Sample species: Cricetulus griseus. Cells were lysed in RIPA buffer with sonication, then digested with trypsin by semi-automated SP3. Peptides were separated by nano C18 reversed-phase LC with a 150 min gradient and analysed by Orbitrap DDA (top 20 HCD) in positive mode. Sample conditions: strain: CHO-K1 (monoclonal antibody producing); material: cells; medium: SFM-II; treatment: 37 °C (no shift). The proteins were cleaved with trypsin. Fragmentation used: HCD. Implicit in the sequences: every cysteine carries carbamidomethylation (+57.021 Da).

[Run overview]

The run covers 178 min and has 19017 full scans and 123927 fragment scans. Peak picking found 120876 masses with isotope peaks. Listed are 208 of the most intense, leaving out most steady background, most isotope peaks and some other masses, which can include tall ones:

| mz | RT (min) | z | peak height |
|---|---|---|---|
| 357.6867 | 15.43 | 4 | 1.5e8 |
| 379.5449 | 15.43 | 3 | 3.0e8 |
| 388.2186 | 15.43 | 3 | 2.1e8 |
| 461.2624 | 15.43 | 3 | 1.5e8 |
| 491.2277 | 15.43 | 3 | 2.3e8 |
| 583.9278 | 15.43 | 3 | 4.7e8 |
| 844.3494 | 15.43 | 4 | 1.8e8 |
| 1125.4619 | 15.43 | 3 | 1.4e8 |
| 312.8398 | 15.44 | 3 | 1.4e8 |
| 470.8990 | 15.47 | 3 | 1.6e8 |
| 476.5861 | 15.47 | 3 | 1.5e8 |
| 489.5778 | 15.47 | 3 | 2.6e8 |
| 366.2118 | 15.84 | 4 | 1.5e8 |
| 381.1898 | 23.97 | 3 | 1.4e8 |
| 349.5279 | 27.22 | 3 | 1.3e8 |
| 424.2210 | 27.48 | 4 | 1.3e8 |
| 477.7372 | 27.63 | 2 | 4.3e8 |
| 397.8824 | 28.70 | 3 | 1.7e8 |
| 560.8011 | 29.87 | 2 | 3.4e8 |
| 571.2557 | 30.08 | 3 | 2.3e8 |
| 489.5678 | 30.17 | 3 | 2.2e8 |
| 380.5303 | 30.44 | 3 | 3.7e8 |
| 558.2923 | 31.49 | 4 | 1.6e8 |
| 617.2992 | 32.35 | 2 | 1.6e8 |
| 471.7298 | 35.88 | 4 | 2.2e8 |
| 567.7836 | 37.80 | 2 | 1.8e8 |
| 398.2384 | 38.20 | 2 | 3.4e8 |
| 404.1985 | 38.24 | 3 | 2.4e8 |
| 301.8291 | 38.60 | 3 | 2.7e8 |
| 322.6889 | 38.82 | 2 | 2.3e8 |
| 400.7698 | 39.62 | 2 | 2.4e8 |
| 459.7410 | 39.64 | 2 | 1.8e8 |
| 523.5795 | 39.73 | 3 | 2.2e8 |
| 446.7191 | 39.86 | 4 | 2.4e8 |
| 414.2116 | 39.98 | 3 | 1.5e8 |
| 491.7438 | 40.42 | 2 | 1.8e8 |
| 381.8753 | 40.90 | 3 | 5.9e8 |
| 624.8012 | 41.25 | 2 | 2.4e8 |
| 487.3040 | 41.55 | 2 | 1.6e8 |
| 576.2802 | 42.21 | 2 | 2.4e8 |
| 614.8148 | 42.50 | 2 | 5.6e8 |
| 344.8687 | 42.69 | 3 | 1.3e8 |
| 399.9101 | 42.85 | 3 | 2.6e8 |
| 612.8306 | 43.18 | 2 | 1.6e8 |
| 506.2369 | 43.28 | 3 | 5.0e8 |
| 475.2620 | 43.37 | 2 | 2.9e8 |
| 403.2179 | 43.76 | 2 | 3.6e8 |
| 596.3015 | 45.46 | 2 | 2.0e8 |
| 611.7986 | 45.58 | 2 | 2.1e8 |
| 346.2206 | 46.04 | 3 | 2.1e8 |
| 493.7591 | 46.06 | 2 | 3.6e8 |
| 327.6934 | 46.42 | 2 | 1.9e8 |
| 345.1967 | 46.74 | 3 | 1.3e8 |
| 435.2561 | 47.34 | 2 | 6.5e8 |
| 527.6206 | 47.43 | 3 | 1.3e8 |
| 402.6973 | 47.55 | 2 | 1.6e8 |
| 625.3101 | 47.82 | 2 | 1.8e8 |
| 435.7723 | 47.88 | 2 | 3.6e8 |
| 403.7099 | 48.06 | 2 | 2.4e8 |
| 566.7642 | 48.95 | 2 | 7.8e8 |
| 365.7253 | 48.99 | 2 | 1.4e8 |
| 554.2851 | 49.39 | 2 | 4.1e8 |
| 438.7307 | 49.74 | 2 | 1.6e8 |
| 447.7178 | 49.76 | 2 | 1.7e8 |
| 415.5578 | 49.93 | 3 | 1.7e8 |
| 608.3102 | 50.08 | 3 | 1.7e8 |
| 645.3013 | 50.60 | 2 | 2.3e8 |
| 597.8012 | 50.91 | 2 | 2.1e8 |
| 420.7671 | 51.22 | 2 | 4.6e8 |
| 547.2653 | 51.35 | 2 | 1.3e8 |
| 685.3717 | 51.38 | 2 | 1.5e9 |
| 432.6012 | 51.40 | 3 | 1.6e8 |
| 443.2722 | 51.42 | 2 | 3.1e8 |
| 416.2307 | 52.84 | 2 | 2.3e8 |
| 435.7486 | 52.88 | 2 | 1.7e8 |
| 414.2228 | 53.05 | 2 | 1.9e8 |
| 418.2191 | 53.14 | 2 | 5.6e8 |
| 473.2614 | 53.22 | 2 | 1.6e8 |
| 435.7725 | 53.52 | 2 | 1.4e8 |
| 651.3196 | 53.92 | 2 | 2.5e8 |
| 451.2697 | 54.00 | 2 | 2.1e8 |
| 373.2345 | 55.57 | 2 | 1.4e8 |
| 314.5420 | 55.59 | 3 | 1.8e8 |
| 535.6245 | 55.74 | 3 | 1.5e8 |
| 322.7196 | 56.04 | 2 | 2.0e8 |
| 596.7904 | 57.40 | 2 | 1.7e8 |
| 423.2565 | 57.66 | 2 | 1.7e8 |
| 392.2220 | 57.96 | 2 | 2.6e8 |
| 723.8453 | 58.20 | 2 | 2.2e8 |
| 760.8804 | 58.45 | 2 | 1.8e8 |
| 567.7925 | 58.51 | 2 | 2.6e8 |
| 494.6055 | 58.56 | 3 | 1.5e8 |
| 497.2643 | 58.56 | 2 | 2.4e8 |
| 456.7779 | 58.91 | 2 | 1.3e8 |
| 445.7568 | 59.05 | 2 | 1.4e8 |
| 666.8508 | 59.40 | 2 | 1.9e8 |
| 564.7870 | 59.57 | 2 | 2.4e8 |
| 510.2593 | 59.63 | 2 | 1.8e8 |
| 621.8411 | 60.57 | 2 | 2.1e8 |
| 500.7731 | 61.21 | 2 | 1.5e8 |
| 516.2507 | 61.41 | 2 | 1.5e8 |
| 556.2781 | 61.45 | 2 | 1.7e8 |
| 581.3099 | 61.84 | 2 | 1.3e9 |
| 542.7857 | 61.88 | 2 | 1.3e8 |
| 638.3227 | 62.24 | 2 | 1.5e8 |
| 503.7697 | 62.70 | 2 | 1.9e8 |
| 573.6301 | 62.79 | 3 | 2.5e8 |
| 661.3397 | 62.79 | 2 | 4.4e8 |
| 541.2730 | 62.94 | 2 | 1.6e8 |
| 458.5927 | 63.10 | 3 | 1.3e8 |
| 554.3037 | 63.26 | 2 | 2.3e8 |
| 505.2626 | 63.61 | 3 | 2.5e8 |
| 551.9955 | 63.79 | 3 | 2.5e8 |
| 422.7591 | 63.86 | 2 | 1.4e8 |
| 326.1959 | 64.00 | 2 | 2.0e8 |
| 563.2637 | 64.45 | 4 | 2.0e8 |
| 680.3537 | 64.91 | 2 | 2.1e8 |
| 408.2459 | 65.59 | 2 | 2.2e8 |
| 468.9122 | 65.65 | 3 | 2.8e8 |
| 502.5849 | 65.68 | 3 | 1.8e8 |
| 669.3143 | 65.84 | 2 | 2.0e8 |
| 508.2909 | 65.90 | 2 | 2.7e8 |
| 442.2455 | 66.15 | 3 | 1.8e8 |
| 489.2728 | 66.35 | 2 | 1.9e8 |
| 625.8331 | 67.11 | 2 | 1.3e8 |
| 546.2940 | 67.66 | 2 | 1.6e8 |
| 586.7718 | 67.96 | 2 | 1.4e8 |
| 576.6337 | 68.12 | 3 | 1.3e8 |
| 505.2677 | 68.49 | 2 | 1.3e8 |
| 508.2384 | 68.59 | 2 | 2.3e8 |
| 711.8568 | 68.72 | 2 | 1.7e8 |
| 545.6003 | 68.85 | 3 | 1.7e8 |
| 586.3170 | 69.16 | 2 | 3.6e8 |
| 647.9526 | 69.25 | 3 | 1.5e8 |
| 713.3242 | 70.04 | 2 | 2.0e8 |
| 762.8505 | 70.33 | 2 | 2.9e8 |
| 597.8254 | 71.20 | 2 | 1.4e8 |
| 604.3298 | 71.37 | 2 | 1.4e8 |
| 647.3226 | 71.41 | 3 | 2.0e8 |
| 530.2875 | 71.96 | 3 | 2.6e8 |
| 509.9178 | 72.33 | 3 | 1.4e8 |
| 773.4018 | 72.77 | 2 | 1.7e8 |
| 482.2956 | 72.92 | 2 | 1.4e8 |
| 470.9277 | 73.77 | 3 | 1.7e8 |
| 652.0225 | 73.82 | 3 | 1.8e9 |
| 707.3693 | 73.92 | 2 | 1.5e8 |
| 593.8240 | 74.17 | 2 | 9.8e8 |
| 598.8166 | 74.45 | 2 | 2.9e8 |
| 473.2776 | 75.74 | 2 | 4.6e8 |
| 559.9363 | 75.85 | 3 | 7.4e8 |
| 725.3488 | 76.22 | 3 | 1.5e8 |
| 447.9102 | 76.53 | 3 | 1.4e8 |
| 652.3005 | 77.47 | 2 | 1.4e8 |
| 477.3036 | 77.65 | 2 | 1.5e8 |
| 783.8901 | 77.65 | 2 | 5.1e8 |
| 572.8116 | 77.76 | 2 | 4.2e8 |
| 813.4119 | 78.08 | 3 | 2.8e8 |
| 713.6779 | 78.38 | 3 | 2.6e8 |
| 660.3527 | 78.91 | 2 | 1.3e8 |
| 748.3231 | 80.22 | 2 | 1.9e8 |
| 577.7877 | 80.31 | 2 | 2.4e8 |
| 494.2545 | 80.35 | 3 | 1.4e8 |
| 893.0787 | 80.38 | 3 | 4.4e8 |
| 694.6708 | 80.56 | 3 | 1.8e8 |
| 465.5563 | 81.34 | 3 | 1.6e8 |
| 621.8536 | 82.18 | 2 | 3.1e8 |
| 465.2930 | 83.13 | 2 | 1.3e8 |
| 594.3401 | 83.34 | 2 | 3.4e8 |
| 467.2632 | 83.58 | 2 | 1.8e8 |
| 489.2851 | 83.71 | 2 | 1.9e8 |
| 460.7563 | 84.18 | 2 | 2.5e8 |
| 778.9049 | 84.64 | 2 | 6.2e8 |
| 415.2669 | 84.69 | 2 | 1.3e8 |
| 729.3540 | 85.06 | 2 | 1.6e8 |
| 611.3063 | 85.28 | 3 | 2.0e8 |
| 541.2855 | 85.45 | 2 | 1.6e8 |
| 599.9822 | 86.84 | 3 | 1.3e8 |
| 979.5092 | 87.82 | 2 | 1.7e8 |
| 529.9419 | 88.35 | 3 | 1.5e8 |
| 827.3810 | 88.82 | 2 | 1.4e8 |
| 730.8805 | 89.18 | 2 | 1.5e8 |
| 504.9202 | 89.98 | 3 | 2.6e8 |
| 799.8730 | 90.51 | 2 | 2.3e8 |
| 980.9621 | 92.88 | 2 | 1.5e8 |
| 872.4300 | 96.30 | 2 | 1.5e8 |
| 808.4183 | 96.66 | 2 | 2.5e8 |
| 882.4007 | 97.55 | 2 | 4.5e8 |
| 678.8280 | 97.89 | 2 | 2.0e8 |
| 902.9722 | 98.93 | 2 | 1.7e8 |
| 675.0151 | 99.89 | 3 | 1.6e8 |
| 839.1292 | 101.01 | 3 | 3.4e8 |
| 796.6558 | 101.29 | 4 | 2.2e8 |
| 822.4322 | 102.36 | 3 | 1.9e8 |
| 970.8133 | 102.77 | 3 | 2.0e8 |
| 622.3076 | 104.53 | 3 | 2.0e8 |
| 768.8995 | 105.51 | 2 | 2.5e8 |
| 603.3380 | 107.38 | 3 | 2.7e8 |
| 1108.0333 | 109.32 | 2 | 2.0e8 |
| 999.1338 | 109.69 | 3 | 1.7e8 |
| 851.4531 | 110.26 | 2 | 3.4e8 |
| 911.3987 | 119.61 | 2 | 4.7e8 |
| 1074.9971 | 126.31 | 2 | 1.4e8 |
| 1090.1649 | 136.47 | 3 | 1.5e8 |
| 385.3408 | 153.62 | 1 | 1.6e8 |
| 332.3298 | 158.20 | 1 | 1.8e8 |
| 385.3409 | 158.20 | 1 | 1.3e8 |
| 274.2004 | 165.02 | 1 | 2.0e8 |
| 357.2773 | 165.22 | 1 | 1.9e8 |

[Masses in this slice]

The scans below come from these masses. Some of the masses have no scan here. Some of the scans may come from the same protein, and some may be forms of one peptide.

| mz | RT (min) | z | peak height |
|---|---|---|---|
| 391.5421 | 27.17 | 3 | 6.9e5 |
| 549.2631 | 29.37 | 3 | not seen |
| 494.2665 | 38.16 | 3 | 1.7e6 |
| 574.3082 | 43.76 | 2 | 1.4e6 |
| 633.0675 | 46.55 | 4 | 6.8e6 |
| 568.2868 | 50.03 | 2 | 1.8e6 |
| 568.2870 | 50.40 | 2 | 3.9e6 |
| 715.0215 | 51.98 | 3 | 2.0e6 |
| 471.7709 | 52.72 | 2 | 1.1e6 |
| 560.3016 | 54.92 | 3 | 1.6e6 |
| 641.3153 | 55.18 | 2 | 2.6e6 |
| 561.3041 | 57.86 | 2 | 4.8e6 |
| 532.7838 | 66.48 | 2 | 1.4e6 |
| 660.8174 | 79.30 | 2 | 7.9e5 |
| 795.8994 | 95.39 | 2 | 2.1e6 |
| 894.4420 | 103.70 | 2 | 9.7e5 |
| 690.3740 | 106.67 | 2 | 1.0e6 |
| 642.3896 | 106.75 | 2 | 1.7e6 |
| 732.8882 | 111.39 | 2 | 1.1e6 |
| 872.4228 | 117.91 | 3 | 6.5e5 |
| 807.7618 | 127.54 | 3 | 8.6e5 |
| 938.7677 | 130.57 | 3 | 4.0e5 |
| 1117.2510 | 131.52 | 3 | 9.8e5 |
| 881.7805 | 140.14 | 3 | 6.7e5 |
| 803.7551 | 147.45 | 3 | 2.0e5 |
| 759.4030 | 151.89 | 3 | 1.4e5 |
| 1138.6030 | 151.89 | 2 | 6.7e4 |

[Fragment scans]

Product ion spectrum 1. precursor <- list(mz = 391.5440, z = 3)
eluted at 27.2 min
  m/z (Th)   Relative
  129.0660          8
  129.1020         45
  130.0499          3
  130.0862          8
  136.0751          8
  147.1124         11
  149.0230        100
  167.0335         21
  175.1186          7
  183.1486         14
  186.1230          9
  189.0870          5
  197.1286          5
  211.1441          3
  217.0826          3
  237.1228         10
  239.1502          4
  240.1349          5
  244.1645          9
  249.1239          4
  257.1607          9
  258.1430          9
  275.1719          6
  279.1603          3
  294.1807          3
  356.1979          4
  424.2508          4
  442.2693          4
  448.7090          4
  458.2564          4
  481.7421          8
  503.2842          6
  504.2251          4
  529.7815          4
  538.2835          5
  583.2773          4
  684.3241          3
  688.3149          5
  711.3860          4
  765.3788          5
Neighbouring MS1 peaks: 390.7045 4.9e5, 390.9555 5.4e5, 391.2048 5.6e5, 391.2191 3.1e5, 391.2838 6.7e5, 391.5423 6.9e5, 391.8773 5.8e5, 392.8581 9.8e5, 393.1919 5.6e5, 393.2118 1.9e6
Interpreted peaks:
  147.1124 y_1 +K
  275.1719 y_2 +Q
  503.2842 y_4 +LD
  481.7421 y_8++
  538.2835 y_9++ +L
  211.1441 b_2 +PL
  129.1020 y_1-H2O
  130.0862 y_1-NH3
  257.1607 y_2-H2O
  258.1430 y_2-NH3
  183.1486 a_2
Best hit: PLSEDKLDQK
Match confidence: 98%
Close rivals: none

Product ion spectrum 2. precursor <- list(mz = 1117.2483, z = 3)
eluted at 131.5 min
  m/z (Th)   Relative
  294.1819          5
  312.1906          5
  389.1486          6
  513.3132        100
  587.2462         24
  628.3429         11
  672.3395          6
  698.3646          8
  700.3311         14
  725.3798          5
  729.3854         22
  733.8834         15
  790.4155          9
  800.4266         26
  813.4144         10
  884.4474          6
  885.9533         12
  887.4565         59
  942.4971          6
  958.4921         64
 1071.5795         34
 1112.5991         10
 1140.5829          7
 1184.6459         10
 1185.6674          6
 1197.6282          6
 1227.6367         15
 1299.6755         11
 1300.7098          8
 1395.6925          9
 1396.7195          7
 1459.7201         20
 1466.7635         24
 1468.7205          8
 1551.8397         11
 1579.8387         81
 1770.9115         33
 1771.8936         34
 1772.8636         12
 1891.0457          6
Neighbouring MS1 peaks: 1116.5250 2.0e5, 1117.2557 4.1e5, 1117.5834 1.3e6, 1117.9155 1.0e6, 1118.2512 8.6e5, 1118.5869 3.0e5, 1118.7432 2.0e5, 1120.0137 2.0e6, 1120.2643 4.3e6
Interpreted peaks:
  513.3132 y_4
  628.3429 y_5 +D
  729.3854 y_6 +T
  800.4266 y_7 +A
  887.4565 y_8 +S
  958.4921 y_9 +A
  1071.5795 y_10 +L
  1184.6459 y_11 +L
  1299.6755 y_12 +D
  1459.7201 y_13 +C
  1770.9115 y_16 +PTL
  885.9533 y_16++
  942.4971 y_17++ +L
  1197.6282 y_22++
  1112.5991 b_10
  1227.6367 b_11 +D
  698.3646 b_13++ +PA
  1466.7635 b_14 +A
  733.8834 b_14++
  1579.8387 b_15 +L
  790.4155 b_15++
  1891.0457 b_18 +PTL
  725.3798 b_14-NH3++
  1551.8397 a_15
  294.1819 LPT-H2O internal
  312.1906 LPT internal
  389.1486 LCD internal
  587.2462 PTLCD internal
  700.3311 PTLCDL internal
Best hit: ATEQLQTALRDPAALPTLCDLLASATDPQIR
Match confidence: 99%
Close rivals: none

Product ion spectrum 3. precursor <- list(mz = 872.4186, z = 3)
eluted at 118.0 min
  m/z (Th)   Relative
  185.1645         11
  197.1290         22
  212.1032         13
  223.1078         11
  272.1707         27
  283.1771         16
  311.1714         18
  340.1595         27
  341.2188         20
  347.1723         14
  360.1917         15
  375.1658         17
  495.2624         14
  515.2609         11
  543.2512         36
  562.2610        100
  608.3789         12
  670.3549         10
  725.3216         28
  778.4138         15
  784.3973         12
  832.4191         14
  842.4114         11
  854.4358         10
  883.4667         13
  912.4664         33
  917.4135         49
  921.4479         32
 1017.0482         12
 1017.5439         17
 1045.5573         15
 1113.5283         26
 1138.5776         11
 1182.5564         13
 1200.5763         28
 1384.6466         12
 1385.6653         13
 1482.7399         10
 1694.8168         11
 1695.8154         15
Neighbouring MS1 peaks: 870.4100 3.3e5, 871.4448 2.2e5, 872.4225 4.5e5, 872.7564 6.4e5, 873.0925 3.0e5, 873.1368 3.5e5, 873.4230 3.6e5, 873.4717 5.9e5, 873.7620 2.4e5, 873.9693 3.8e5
Interpreted peaks:
  272.1707 y_2 +PR
  832.4191 y_8
  784.3973 b_7
  883.4667 b_8 +V
  670.3549 y_6-H2O
Best hit: SHEFALVVVNDDSAWLSGLTSDPR
Match confidence: 60%
Close rivals: none

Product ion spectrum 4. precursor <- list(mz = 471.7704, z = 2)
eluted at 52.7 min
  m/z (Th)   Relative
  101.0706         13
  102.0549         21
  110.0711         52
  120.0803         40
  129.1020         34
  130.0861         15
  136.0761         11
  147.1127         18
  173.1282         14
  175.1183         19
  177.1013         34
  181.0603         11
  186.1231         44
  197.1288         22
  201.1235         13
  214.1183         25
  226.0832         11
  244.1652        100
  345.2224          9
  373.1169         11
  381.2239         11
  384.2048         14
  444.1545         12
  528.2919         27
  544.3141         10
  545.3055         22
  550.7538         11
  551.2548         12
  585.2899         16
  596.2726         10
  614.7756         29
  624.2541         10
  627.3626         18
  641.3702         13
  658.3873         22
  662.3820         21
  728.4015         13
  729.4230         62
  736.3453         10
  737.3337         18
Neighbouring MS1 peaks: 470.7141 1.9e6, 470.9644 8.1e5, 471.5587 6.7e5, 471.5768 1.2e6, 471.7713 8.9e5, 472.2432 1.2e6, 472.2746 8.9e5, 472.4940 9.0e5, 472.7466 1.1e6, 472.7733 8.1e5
Interpreted peaks:
  175.1183 y_1 +R
  545.3055 y_5
  658.3873 y_6 +L
  729.4230 y_7 +A
  214.1183 b_2 +NV
  186.1231 a_2
  102.0549 E immonium
Best hit: NVALGEAIR
Match confidence: 98%
Close rivals: none

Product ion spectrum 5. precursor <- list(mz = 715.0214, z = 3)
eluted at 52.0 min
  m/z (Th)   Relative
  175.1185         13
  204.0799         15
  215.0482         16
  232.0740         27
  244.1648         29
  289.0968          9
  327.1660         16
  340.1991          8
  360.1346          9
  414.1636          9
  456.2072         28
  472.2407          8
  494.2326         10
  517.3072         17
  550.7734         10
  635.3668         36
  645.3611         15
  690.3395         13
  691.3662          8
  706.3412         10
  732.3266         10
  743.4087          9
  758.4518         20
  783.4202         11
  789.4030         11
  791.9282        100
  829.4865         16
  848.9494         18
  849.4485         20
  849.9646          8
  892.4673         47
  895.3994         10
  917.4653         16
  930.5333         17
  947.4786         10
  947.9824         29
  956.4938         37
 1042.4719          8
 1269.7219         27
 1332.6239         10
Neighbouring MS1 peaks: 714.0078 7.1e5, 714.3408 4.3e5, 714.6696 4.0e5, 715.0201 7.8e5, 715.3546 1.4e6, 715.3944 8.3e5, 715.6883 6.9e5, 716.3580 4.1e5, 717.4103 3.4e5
Interpreted peaks:
  175.1185 y_1 +R
  517.3072 y_5
  645.3611 y_6 +Q
  758.4518 y_7 +L
  829.4865 y_8 +A
  930.5333 y_9 +T
  1269.7219 y_12 +PNK
  635.3668 y_12++
  743.4087 y_14++ +SE
  791.9282 y_15++ +P
  848.9494 y_16++ +N
  892.4673 y_17++ +S
  956.4938 y_18++ +Q
  232.0740 b_2 +AC
  360.1346 b_3 +Q
  691.3662 y_13-NH3++
  783.4202 y_15-NH3++
  947.9824 y_18-NH3++
  204.0799 a_2
  289.0968 CQ internal
  340.1991 PNK internal
  849.4485 y_16++ isotope
Best hit: ACQSNPSEPNKTALQSALAR
Match confidence: 99%
Close rivals: none

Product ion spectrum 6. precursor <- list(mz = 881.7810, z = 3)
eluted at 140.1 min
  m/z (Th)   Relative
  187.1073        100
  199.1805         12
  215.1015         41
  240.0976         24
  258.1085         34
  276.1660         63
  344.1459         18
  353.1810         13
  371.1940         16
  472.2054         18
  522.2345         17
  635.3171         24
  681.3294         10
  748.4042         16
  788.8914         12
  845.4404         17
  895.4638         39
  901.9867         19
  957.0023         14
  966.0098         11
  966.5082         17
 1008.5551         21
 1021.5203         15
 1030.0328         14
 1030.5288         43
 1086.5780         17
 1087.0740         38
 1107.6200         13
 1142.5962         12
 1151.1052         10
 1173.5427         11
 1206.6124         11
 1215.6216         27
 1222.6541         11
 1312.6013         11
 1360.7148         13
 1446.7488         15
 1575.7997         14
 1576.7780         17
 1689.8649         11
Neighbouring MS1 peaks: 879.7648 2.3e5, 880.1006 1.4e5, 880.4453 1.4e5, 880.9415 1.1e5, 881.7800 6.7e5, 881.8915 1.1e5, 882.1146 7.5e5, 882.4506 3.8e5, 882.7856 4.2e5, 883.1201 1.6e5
Interpreted peaks:
  276.1660 y_2 +TR
  522.2345 y_4 +MD
  635.3171 y_5 +L
  748.4042 y_6 +L
  895.4638 y_7 +F
  1008.5551 y_8 +I
  1107.6200 y_9 +V
  1222.6541 y_10 +D
  1446.7488 y_12 +SH
  1575.7997 y_13 +E
  1030.0328 y_17++
  1086.5780 y_18++ +L
  215.1015 b_2 +DV
  344.1459 b_3 +E
  472.2054 b_4 +Q
  957.0023 y_16-NH3++
  1021.5203 y_17-NH3++
  1206.6124 y_20-NH3++
  187.1073 a_2
  240.0976 EQ-H2O internal
  258.1085 EQ internal
  353.1810 EQL-H2O internal
  371.1940 EQL internal
  1087.0740 y_18++ isotope
Best hit: DVEQLEQLIESHDVIFLLMDTR
Match confidence: 99%
Close rivals: none

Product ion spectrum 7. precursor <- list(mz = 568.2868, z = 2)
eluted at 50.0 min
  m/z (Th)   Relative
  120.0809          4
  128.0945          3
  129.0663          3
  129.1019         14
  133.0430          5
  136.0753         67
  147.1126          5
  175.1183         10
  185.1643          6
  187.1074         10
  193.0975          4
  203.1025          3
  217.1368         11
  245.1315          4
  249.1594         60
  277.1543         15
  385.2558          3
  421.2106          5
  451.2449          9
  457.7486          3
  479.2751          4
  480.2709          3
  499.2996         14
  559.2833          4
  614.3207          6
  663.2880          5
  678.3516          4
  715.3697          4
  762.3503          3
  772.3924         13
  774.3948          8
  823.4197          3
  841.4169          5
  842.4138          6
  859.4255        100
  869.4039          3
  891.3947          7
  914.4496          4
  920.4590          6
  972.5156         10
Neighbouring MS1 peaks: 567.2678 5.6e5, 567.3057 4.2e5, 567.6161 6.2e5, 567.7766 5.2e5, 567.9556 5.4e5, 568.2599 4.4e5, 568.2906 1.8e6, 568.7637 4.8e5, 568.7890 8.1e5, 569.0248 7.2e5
Interpreted peaks:
  175.1183 y_1 +R
  385.2558 y_3 +PI
  499.2996 y_4 +N
  614.3207 y_5 +D
  715.3697 y_6 +T
  772.3924 y_7 +G
  859.4255 y_8 +S
  972.5156 y_9 +L
  277.1543 b_2 +YL
  421.2106 b_4 +SG
  841.4169 y_8-H2O
  842.4138 y_8-NH3
  249.1594 a_2
  559.2833 prec-H2O++
  136.0753 Y immonium
Best hit: YLSGTDNPIR
Match confidence: 99%
Close rivals: none

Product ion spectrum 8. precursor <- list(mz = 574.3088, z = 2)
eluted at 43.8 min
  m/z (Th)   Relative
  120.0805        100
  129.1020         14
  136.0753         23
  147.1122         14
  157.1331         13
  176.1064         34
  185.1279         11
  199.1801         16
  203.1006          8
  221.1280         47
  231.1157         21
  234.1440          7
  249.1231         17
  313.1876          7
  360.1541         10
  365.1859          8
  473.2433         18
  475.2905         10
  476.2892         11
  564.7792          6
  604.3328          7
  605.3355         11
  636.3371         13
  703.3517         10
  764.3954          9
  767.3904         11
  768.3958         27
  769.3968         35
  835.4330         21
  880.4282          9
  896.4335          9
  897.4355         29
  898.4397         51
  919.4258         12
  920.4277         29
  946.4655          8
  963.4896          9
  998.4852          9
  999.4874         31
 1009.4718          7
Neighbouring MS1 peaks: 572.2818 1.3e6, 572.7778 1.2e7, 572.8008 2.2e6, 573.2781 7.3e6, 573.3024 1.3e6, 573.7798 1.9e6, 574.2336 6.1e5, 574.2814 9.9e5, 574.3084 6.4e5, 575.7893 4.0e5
Interpreted peaks:
  147.1122 y_1 +K
  234.1440 y_2 +S
  365.1859 y_3 +M
  636.3371 y_6 +SAL
  764.3954 y_7 +Q
  835.4330 y_8 +A
  963.4896 y_9 +Q
  185.1279 b_2 +LA
  313.1876 b_3 +Q
  129.1020 y_1-H2O
  946.4655 y_9-NH3
  473.2433 y_9-H2O++
  157.1331 a_2
Best hit: LAQAQSALMSK
Match confidence: 99%
Close rivals: none

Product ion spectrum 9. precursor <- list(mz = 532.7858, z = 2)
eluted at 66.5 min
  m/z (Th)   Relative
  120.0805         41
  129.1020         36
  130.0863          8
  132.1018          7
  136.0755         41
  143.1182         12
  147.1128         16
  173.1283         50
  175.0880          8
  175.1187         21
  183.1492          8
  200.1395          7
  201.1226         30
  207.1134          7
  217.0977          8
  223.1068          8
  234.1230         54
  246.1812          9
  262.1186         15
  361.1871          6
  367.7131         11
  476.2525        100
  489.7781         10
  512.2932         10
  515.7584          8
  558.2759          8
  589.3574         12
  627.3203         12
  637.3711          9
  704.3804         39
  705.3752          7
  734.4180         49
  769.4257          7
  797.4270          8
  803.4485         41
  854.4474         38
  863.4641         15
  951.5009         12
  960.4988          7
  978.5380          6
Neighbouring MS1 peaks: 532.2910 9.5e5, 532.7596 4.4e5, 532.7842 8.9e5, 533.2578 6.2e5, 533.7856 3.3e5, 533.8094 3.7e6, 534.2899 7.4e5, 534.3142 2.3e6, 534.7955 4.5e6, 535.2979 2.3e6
Interpreted peaks:
  147.1128 y_1 +K
  246.1812 y_2 +V
  589.3574 y_5 +TEI
  704.3804 y_6 +D
  803.4485 y_7 +V
  262.1186 b_2 +NF
  361.1871 b_3 +V
  129.1020 y_1-H2O
  130.0863 y_1-NH3
  234.1230 a_2
  120.0805 F immonium
Best hit: NFVDTEIVK
Match confidence: 99%
Close rivals: none

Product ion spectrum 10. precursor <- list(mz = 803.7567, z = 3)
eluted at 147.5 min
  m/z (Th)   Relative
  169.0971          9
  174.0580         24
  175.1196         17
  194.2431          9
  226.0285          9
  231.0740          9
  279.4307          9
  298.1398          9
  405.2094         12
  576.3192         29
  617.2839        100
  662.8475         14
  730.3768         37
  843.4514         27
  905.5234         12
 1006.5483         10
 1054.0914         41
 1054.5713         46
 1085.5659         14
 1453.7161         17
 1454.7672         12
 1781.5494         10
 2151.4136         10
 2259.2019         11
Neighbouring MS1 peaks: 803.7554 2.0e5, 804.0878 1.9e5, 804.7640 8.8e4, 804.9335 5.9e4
Interpreted peaks:
  175.1196 y_1 +R
  405.2094 y_3 +TE
  617.2839 y_5 +PD
  730.3768 y_6 +L
  843.4514 y_7 +L
  1085.5659 y_9 +EL
  905.5234 y_15++
  1054.0914 y_18++ +PAE
  174.0580 b_1 +[Acetyl]-M
  662.8475 b_11++
  1453.7161 b_12 +E
  169.0971 PA internal
  298.1398 EPA internal
Best hit: [Acetyl]-MEPAELEQILKELLLPDTER
Match confidence: 99%
Close rivals: none

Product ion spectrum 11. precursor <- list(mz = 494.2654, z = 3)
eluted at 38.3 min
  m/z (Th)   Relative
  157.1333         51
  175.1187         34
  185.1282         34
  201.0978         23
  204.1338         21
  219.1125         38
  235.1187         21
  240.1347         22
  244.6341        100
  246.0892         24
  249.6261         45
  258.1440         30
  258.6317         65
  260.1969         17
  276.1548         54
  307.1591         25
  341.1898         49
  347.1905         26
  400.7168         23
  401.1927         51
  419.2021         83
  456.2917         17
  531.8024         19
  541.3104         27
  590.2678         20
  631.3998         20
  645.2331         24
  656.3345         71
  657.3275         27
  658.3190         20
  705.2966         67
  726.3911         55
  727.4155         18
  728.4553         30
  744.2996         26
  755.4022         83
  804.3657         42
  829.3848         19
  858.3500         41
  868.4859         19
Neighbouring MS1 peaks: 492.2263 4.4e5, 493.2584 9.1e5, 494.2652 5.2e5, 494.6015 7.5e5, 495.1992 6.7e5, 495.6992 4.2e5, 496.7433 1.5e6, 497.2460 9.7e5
Interpreted peaks:
  204.1338 y_2 +GK
  341.1898 y_3 +H
  541.3104 y_5 +TV
  656.3345 y_6 +D
  755.4022 y_7 +V
  868.4859 y_8 +I
  531.8024 y_10++ +PP
  235.1187 b_2 +HP
  419.2021 b_4 +PS
  258.6317 b_5++ +P
  307.1591 b_6++ +P
  726.3911 b_7 +I
  401.1927 b_4-H2O
  201.0978 b_4-H2O++
  249.6261 b_5-H2O++
Best hit: HPPSPPIVDTVHGK
Match confidence: 99%
Close rivals: none

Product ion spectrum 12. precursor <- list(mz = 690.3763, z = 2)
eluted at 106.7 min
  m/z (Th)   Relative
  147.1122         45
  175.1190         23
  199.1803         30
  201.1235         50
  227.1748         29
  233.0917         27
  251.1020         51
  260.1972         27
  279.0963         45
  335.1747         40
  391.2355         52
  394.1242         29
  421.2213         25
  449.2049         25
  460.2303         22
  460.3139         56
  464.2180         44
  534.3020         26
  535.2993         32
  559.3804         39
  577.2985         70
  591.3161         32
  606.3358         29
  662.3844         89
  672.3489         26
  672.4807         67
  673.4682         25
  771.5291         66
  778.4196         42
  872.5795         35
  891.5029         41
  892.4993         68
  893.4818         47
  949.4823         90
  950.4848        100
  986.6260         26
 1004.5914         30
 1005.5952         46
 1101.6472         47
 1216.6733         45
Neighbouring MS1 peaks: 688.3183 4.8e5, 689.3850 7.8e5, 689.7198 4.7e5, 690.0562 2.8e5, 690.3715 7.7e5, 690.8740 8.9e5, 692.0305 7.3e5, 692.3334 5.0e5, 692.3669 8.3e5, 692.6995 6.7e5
Interpreted peaks:
  147.1122 y_1 +K
  260.1972 y_2 +L
  460.3139 y_4 +SL
  559.3804 y_5 +V
  771.5291 y_7 +VL
  872.5795 y_8 +T
  986.6260 y_9 +N
  1101.6472 y_10 +D
  1216.6733 y_11 +D
  279.0963 b_2 +YD
  394.1242 b_3 +D
  251.1020 a_2
Best hit: YDDNTVLVSLLK
Match confidence: 90%
Close rivals: none

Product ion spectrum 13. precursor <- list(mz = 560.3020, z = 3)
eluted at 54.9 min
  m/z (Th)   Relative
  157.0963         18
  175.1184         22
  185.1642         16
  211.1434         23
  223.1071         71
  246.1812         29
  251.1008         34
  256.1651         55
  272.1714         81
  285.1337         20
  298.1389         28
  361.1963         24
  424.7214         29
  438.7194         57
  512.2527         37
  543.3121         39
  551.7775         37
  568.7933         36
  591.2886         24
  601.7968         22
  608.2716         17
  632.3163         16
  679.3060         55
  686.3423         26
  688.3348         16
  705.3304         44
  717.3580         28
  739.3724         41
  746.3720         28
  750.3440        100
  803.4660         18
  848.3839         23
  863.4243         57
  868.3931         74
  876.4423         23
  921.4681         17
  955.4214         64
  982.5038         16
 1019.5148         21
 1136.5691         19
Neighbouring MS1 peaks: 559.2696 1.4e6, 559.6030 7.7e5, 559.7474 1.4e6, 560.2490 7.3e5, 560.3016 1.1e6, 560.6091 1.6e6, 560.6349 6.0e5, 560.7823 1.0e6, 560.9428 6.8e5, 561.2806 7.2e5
Interpreted peaks:
  246.1812 y_2 +VK
  543.3121 y_5 +PAE
  803.4660 y_7 +FL
  739.3724 b_6
  438.7194 b_7++ +H
  512.2527 b_8++ +F
  1136.5691 b_9 +L
  568.7933 b_9++
  717.3580 b_12++ +PAE
  175.1184 b_3-H2O++
  298.1389 PAE internal
Best hit: RPLQEDHFLPAEVK
Match confidence: 90%
Close rivals: none
Likely also present: YSYNTEWR/2 at m/z 559.75, with b_2 251.1008, y_2 361.1963, y_4 591.2886, y_5 705.3304, y_6 868.3931, y_7 955.4214

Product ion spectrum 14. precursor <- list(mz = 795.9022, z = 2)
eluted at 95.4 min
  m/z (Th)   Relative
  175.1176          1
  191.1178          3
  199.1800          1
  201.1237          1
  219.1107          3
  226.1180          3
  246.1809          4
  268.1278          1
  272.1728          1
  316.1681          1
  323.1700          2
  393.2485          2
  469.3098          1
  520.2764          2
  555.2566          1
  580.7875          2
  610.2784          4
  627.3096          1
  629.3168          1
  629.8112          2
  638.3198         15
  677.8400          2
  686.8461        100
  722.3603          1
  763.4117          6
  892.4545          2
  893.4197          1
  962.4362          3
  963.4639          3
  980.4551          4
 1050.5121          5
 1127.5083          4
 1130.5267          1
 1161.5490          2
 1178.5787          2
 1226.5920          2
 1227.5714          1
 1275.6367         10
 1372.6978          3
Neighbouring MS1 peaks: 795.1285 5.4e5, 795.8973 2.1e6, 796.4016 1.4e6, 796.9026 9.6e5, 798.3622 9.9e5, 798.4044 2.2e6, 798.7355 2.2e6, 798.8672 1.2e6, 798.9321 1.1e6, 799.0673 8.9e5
Interpreted peaks:
  246.1809 y_2 +VK
  393.2485 y_3 +F
  763.4117 y_6 +PWS
  892.4545 y_7 +E
  1050.5121 y_9 +SA
  1178.5787 y_10 +Q
  1275.6367 y_11 +P
  638.3198 y_11++
  1372.6978 y_12 +P
  686.8461 y_12++
  722.3603 y_13++ +A
  219.1107 b_2 +FA
  316.1681 b_3 +P
  1161.5490 y_10-NH3
  580.7875 y_10-H2O++
  629.3168 y_11-H2O++
  629.8112 y_11-NH3++
  677.8400 y_12-H2O++
  191.1178 a_2
  226.1180 PQ internal
  323.1700 PPQ internal
  610.2784 PPQSAE internal
Best hit: FAPPQSAEPWSFVK
Match confidence: 99%
Close rivals: none

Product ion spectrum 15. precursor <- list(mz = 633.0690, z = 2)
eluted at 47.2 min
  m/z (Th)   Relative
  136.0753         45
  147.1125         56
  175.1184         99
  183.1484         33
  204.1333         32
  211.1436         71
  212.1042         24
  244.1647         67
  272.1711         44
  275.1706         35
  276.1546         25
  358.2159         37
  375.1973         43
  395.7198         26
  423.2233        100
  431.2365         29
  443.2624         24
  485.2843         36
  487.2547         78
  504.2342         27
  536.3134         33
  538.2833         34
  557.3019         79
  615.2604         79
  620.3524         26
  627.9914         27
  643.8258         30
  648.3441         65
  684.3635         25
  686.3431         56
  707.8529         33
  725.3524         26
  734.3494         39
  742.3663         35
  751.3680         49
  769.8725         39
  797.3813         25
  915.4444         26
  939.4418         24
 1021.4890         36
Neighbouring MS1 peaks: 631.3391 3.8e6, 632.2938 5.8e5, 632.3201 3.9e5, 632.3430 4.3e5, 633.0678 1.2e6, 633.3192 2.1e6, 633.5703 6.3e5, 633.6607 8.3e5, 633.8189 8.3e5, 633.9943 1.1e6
Interpreted peaks: none
Best hit: no reliable match
Seems to contain ions of: TEGHEEKPLPPAQSLTQEGGPAAGK/4 at m/z 633.07, with y_1 147.1125, y_2 204.1333, y_3 275.1706, y_5 443.2624, y_7 557.3019, y_8 686.3431, b_9 1021.4890

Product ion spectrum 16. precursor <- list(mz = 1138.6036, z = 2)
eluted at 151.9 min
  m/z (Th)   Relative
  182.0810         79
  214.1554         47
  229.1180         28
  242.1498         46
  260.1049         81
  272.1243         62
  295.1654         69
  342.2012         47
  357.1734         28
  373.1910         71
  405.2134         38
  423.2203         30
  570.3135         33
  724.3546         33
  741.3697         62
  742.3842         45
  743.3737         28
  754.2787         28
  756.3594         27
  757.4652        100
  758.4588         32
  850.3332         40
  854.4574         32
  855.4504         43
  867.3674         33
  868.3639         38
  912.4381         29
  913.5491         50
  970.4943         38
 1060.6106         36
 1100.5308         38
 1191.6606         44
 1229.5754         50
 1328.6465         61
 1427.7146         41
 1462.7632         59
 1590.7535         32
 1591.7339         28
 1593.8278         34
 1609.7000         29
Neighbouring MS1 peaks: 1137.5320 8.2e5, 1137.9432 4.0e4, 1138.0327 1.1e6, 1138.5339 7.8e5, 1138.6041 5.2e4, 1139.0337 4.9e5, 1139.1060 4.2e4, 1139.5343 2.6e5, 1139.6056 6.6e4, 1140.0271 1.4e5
Interpreted peaks:
  757.4652 y_7
  913.5491 y_9 +GV
  1060.6106 y_10 +F
  1191.6606 y_11 +M
  1462.7632 y_14 +GDV
  1593.8278 y_15 +M
  229.1180 b_2 +DL
  342.2012 b_3 +L
  570.3135 b_5 +LD
  272.1243 GDV internal
Best hit: DLLLDLMGDVMFGVPSVIVSR
Match confidence: 90%
Close rivals: none

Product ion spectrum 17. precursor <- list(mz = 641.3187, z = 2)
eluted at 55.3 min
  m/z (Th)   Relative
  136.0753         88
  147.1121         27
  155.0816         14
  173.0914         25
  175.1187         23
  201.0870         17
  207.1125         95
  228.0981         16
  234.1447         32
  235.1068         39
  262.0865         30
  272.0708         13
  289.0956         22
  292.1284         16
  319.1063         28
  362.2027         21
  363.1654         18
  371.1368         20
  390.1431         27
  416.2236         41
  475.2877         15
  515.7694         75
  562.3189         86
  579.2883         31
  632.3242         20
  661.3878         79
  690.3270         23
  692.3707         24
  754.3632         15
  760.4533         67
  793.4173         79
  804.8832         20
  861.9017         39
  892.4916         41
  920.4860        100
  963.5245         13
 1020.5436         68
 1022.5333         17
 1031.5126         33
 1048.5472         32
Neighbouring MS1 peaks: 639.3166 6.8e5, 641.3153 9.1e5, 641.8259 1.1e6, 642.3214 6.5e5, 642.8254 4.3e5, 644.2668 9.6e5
Interpreted peaks:
  175.1187 y_1 +R
  416.2236 y_4 +PSG
  579.2883 y_5 +Y
  692.3707 y_6 +L
  793.4173 y_7 +T
  892.4916 y_8 +V
  963.5245 y_9 +A
  1020.5436 y_10 +G
  262.0865 b_2 +TC
  319.1063 b_3 +G
  390.1431 b_4 +A
  289.0956 CGA internal
  136.0753 Y immonium
Best hit: TCGAVTLYPSGR
Match confidence: 90%
Close rivals: none

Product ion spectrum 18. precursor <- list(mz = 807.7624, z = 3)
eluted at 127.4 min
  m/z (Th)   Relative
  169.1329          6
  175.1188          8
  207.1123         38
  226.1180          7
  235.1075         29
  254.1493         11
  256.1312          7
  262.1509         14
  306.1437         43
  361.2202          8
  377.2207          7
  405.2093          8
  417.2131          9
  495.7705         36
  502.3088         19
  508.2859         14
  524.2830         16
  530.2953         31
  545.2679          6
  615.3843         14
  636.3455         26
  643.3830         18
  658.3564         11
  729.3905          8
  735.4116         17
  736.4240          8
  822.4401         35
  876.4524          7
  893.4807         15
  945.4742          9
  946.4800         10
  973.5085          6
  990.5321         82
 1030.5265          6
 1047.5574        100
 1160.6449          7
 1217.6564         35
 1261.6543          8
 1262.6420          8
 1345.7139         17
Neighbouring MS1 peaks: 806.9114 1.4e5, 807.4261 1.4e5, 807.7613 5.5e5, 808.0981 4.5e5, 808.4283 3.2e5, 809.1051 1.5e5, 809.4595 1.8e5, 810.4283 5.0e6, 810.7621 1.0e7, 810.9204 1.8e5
Interpreted peaks:
  175.1188 y_1 +R
  262.1509 y_2 +S
  361.2202 y_3 +V
  508.2859 y_4 +F
  636.3455 y_5 +Q
  735.4116 y_6 +V
  822.4401 y_7 +S
  893.4807 y_8 +A
  990.5321 y_9 +P
  495.7705 y_9++
  1047.5574 y_10 +G
  524.2830 y_10++
  1160.6449 y_11 +L
  1217.6564 y_12 +G
  1345.7139 y_13 +Q
  235.1075 b_2 +SF
  306.1437 b_3 +A
  405.2093 b_4 +V
  876.4524 b_9
  1261.6543 b_13
  973.5085 y_9-NH3
  1030.5265 y_10-NH3
  545.2679 b_6-H2O
  658.3564 b_7-H2O
  729.3905 b_8-H2O
  945.4742 b_10-H2O
  207.1123 a_2
  377.2207 a_4
  226.1180 GPA internal
  946.4800 b_10-H2O isotope
Best hit: SFAVGTLAESIQGLGPASVQFVSR
Match confidence: 99%
Close rivals: none

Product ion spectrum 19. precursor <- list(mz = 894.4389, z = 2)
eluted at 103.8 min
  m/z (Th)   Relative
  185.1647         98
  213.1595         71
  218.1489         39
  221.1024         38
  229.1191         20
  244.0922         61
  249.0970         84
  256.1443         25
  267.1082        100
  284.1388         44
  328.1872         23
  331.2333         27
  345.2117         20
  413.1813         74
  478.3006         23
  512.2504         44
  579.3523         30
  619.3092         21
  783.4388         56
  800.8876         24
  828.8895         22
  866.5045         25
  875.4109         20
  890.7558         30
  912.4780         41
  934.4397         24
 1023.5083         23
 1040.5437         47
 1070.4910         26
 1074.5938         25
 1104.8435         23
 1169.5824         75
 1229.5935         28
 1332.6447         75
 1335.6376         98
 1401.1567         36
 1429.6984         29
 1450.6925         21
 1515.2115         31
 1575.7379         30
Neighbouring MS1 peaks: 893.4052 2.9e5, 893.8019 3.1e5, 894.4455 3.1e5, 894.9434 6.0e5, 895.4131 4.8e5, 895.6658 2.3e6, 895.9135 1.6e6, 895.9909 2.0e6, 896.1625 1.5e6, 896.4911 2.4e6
Interpreted peaks:
  218.1489 y_2 +AK
  331.2333 y_3 +L
  478.3006 y_4 +F
  579.3523 y_5 +T
  783.4388 y_7 +GF
  912.4780 y_8 +E
  1040.5437 y_9 +Q
  1169.5824 y_10 +E
  1332.6447 y_11 +Y
  1575.7379 y_13 +DQ
  213.1595 b_2 +VL
  328.1872 b_3 +D
  619.3092 b_5 +QY
  1023.5083 y_9-NH3
  185.1647 a_2
  229.1191 LD internal
  244.0922 DQ internal
Best hit: VLDQYEQEGFTFLAK
Match confidence: 99%
Close rivals: none

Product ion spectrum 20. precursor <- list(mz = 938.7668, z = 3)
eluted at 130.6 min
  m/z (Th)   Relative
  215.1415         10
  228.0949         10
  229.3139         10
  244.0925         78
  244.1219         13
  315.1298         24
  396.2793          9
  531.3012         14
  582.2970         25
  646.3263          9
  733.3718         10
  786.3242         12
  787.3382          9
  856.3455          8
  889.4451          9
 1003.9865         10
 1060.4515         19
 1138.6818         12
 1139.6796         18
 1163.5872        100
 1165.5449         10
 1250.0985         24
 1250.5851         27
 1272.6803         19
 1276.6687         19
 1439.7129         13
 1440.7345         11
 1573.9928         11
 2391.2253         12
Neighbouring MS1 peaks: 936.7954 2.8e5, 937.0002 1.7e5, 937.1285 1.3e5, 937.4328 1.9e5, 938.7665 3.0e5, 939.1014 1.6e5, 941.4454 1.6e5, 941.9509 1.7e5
Interpreted peaks:
  531.3012 y_4
  733.3718 y_6 +SD
  1163.5872 y_10
  582.2970 y_10++
  1276.6687 y_11 +L
  1003.9865 y_16++
  1250.0985 y_20++
  244.0925 b_3 +DAG
  315.1298 b_4 +A
Best hit: DAGAPTYMYEFQYLPSFVSDMRPK as its M+1 isotope
Match confidence: 90%
Close rivals: none

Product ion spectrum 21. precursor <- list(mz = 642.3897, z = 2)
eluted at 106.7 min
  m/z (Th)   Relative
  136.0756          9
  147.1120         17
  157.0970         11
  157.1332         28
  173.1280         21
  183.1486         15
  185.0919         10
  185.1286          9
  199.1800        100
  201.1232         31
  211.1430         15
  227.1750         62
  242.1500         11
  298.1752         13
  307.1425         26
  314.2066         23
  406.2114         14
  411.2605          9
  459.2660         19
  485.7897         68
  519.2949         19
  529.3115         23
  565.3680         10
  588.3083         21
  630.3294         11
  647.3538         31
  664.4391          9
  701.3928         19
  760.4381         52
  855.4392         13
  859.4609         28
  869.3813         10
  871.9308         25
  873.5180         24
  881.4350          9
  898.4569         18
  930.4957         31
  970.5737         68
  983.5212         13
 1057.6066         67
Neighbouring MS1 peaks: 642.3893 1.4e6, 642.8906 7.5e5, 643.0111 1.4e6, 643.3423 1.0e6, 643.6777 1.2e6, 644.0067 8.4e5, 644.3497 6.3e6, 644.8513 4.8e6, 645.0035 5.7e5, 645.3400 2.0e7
Interpreted peaks:
  147.1120 y_1 +K
  307.1425 y_2 +C
  406.2114 y_3 +V
  519.2949 y_4 +I
  647.3538 y_5 +Q
  760.4381 y_6 +L
  873.5180 y_7 +L
  970.5737 y_8 +P
  485.7897 y_8++
  1057.6066 y_9 +S
  529.3115 y_9++
  227.1750 b_2 +LL
  314.2066 b_3 +S
  411.2605 b_4 +P
  630.3294 y_5-NH3
  199.1800 a_2
  157.0970 SP-CO internal
  183.1486 PL-CO internal
  185.0919 SP internal
  211.1430 PL internal
  242.1500 LQ internal
  298.1752 LSP internal
  565.3680 PLLQI internal
  664.4391 PLLQIV internal
Best hit: LLSPLLQIVCK
Match confidence: 99%
Close rivals: none
Likely also present: TVLQIDNNVASALEGINR/3 at m/z 643.01, with b_2 201.1232, y_4 459.2660, y_5 588.3083, y_6 701.3928, y_8 859.4609, b_8 898.4569, y_9 930.4957

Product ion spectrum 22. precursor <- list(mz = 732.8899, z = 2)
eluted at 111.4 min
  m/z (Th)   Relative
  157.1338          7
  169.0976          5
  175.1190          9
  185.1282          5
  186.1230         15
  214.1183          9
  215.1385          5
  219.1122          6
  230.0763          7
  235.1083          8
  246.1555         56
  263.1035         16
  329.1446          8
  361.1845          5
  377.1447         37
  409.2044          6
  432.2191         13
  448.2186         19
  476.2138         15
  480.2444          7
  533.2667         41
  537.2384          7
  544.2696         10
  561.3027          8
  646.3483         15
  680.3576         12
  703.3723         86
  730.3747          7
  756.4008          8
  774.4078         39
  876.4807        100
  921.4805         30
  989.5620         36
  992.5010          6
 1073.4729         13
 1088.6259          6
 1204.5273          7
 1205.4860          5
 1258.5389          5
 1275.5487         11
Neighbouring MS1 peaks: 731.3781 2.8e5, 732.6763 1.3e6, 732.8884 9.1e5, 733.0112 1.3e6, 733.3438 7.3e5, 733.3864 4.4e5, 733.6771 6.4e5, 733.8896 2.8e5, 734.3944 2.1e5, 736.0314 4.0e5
Interpreted peaks:
  409.2044 y_3 +FDK
  480.2444 y_4 +A
  680.3576 y_6 +SL
  876.4807 y_8 +PV
  989.5620 y_9 +L
  1088.6259 y_10 +V
  263.1035 b_2 +FD
  377.1447 b_3 +N
  476.2138 b_4 +V
  235.1083 a_2
  448.2186 a_4
  329.1446 DNV internal
Best hit: FDNVLPVSLAFDK
Match confidence: 99%
Close rivals: none

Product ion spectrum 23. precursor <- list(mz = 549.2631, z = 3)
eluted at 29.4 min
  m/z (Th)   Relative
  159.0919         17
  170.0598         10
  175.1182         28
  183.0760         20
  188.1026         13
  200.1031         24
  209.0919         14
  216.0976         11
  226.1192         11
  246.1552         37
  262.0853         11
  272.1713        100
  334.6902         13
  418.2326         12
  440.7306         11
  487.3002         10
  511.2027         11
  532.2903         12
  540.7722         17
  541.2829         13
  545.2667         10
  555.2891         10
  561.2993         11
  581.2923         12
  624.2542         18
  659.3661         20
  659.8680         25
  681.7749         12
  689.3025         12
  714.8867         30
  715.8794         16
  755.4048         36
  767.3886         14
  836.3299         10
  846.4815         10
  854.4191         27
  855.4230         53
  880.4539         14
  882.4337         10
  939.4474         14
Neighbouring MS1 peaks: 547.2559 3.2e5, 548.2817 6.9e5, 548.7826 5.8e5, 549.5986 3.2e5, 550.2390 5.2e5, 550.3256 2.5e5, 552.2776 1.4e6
Interpreted peaks:
  418.2326 y_4
  555.2891 y_5 +H
  334.6902 y_6++ +I
  880.4539 y_8 +PD
  440.7306 y_8++
  216.0976 b_2 +NT
  188.1026 a_2
Best hit: NTSGKDYPDIHEAAK
Match confidence: 90%
Close rivals: none

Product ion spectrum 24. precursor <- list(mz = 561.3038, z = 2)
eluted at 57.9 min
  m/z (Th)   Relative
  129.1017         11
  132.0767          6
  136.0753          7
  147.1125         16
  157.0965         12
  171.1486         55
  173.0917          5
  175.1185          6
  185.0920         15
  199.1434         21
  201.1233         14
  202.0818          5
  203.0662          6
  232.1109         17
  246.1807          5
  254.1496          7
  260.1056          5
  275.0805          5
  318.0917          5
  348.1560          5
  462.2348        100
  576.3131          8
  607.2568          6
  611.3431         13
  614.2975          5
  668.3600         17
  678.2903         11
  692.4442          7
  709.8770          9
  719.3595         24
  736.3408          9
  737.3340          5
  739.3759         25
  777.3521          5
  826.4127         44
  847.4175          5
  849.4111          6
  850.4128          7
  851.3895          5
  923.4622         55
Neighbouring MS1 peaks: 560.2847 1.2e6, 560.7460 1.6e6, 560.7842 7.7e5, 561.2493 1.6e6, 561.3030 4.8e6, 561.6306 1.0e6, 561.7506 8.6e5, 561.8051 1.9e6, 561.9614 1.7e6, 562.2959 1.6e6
Interpreted peaks:
  147.1125 y_1 +K
  246.1807 y_2 +V
  576.3131 y_5 +MQA
  739.3759 y_6 +Y
  826.4127 y_7 +S
  923.4622 y_8 +P
  462.2348 y_8++
  199.1434 b_2 +VV
  129.1017 y_1-H2O
  171.1486 a_2
  157.0965 PS-CO internal
  185.0920 PS internal
  232.1109 MQ-CO internal
  260.1056 MQ internal
  348.1560 PSY internal
  607.2568 PSYMQ internal
  678.2903 PSYMQA internal
  136.0753 Y immonium
Best hit: VVPSYMQAVK
Match confidence: 99%
Close rivals: none

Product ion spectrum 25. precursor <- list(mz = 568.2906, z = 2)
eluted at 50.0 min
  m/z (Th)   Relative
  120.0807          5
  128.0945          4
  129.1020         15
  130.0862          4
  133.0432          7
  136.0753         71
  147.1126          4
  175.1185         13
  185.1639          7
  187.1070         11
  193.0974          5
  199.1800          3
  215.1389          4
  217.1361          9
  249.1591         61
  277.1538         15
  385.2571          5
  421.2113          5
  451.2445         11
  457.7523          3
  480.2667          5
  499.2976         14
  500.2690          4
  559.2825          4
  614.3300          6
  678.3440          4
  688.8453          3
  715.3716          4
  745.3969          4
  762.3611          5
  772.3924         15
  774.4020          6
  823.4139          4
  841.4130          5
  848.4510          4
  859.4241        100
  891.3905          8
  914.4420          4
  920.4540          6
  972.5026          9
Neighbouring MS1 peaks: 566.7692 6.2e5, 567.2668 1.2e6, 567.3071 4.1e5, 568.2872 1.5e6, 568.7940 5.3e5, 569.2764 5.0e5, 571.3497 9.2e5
Same precursor as scan 7 and at about the same time. Shared peaks include scan 7's y_1, y_3, y_4, y_5, y_6, y_7, y_8 and y_9.
Interpreted peaks:
  175.1185 y_1 +R
  385.2571 y_3 +PI
  499.2976 y_4 +N
  614.3300 y_5 +D
  715.3716 y_6 +T
  772.3924 y_7 +G
  859.4241 y_8 +S
  972.5026 y_9 +L
  277.1538 b_2 +YL
  421.2113 b_4 +SG
  841.4130 y_8-H2O
  249.1591 a_2
  559.2825 prec-H2O++
  136.0753 Y immonium
Best hit: YLSGTDNPIR
Match confidence: 99%
Close rivals: none

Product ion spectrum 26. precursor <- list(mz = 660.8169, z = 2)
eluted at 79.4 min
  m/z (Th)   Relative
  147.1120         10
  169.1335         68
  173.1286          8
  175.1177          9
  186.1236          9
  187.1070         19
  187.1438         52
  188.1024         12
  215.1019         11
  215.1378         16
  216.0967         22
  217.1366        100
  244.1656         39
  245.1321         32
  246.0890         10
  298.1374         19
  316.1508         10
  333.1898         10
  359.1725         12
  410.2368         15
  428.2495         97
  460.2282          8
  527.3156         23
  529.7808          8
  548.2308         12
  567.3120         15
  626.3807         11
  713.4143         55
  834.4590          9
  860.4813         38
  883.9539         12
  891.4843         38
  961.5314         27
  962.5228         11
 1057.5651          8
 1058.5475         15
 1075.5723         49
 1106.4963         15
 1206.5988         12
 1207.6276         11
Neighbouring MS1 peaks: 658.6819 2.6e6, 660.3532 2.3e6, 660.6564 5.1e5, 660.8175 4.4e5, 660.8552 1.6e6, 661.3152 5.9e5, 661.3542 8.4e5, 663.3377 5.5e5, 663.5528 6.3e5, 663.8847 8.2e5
Interpreted peaks: none
Best hit: unknown
Seems to contain ions of: IMNTFSVVPSPK/2 at m/z 660.35, with y_1 147.1120, y_2 244.1656, b_2 245.1321, b_3 359.1725, y_4 428.2495, y_5 527.3156, y_7 713.4143, y_9 961.5314, y_10 1075.5723

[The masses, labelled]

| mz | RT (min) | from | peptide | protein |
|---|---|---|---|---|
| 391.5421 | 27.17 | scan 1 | PLSEDKLDQK | Liver carboxylesterase 1-like protein (A0A061IFE2) |
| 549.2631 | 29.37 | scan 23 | NTSGKDYPDIHEAAK | Kinetochore-associated protein 1 isoform X4 (A0A9J7FYE9) |
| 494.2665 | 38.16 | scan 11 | HPPSPPIVDTVHGK | Liver carboxylesterase 1-like protein (A0A061IFE2) |
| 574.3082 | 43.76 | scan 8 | LAQAQSALMSK | Kinetochore-associated protein 1 isoform X4 (A0A9J7FYE9) |
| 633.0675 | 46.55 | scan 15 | unlabelled | - |
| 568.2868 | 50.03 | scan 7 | YLSGTDNPIR | Liver carboxylesterase 1-like protein (A0A061IFE2) |
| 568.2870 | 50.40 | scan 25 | YLSGTDNPIR | Liver carboxylesterase 1-like protein (A0A061IFE2) |
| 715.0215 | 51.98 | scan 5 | ACQSNPSEPNKTALQSALAR | Ipo4 |
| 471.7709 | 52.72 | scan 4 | NVALGEAIR | Ipo4 |
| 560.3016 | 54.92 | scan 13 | RPLQEDHFLPAEVK | Wiz |
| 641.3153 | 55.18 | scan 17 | TCGAVTLYPSGR | Ipo4 |
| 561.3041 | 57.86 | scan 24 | VVPSYMQAVK | Ipo4 |
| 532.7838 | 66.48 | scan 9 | NFVDTEIVK | Kinetochore-associated protein 1 isoform X4 (A0A9J7FYE9) |
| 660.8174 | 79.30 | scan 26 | unlabelled | - |
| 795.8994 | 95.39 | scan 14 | FAPPQSAEPWSFVK | Liver carboxylesterase 1-like protein (A0A061IFE2) |
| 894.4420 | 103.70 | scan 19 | VLDQYEQEGFTFLAK | Ubiquitin-like modifier-activating enzyme ATG7 (A0A8C2MDS4) |
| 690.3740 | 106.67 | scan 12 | YDDNTVLVSLLK | Ubiquitin-like modifier-activating enzyme ATG7 (A0A8C2MDS4) |
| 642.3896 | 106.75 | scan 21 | LLSPLLQIVCK | Ipo4 |
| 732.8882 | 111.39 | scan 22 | FDNVLPVSLAFDK | Ubiquitin-like modifier-activating enzyme ATG7 (A0A8C2MDS4) |
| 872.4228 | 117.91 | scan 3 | SHEFALVVVNDDSAWLSGLTSDPR (uncertain) | Babam1, if the peptide is right |
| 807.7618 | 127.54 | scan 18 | SFAVGTLAESIQGLGPASVQFVSR | Ipo4 |
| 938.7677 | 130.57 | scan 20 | DAGAPTYMYEFQYLPSFVSDMRPK as its M+1 isotope | Liver carboxylesterase 1-like protein (A0A061IFE2) |
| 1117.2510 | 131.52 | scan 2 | ATEQLQTALRDPAALPTLCDLLASATDPQIR | Ipo4 |
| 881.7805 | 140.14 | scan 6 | DVEQLEQLIESHDVIFLLMDTR | Ubiquitin-like modifier-activating enzyme ATG7 (A0A8C2MDS4) |
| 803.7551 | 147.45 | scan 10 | [Acetyl]-MEPAELEQILKELLLPDTER | Ipo4 |
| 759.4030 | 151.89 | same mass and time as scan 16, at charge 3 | DLLLDLMGDVMFGVPSVIVSR | Liver carboxylesterase 1-like protein (A0A061IFE2) |
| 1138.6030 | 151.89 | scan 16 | DLLLDLMGDVMFGVPSVIVSR | Liver carboxylesterase 1-like protein (A0A061IFE2) |

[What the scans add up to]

- Scans 1, 7, 11, 14, 16, 20 and 25: 6 peptides of Liver carboxylesterase 1-like protein (H671_3g9583, A0A061IFE2). These scans cover residues 20-33, 66-79, 365-374, 401-410, 413-433 and 437-460 of its 882 residues.
- Scans 2, 4, 5, 10, 17, 18, 21 and 24: 8 peptides of Importin-4 isoform X1 (Ipo4, A0A9J7HGI5). These scans cover residues 1-20, 24-54, 256-264, 391-401, 731-760, 781-792 and 876-899 of its 1114 residues.
- Scans 6, 12, 19 and 22: 4 peptides of Ubiquitin-like modifier-activating enzyme ATG7 (LOC100754902, A0A8C2MDS4). These scans cover residues 240-251, 494-515, 669-681 and 689-703 of its 739 residues.
- Scans 8, 9 and 23: 3 peptides of Kinetochore-associated protein 1 isoform X4 (LOC100766053, A0A9J7FYE9). These scans cover residues 246-254, 1654-1664 and 1787-1801 of its 2229 residues.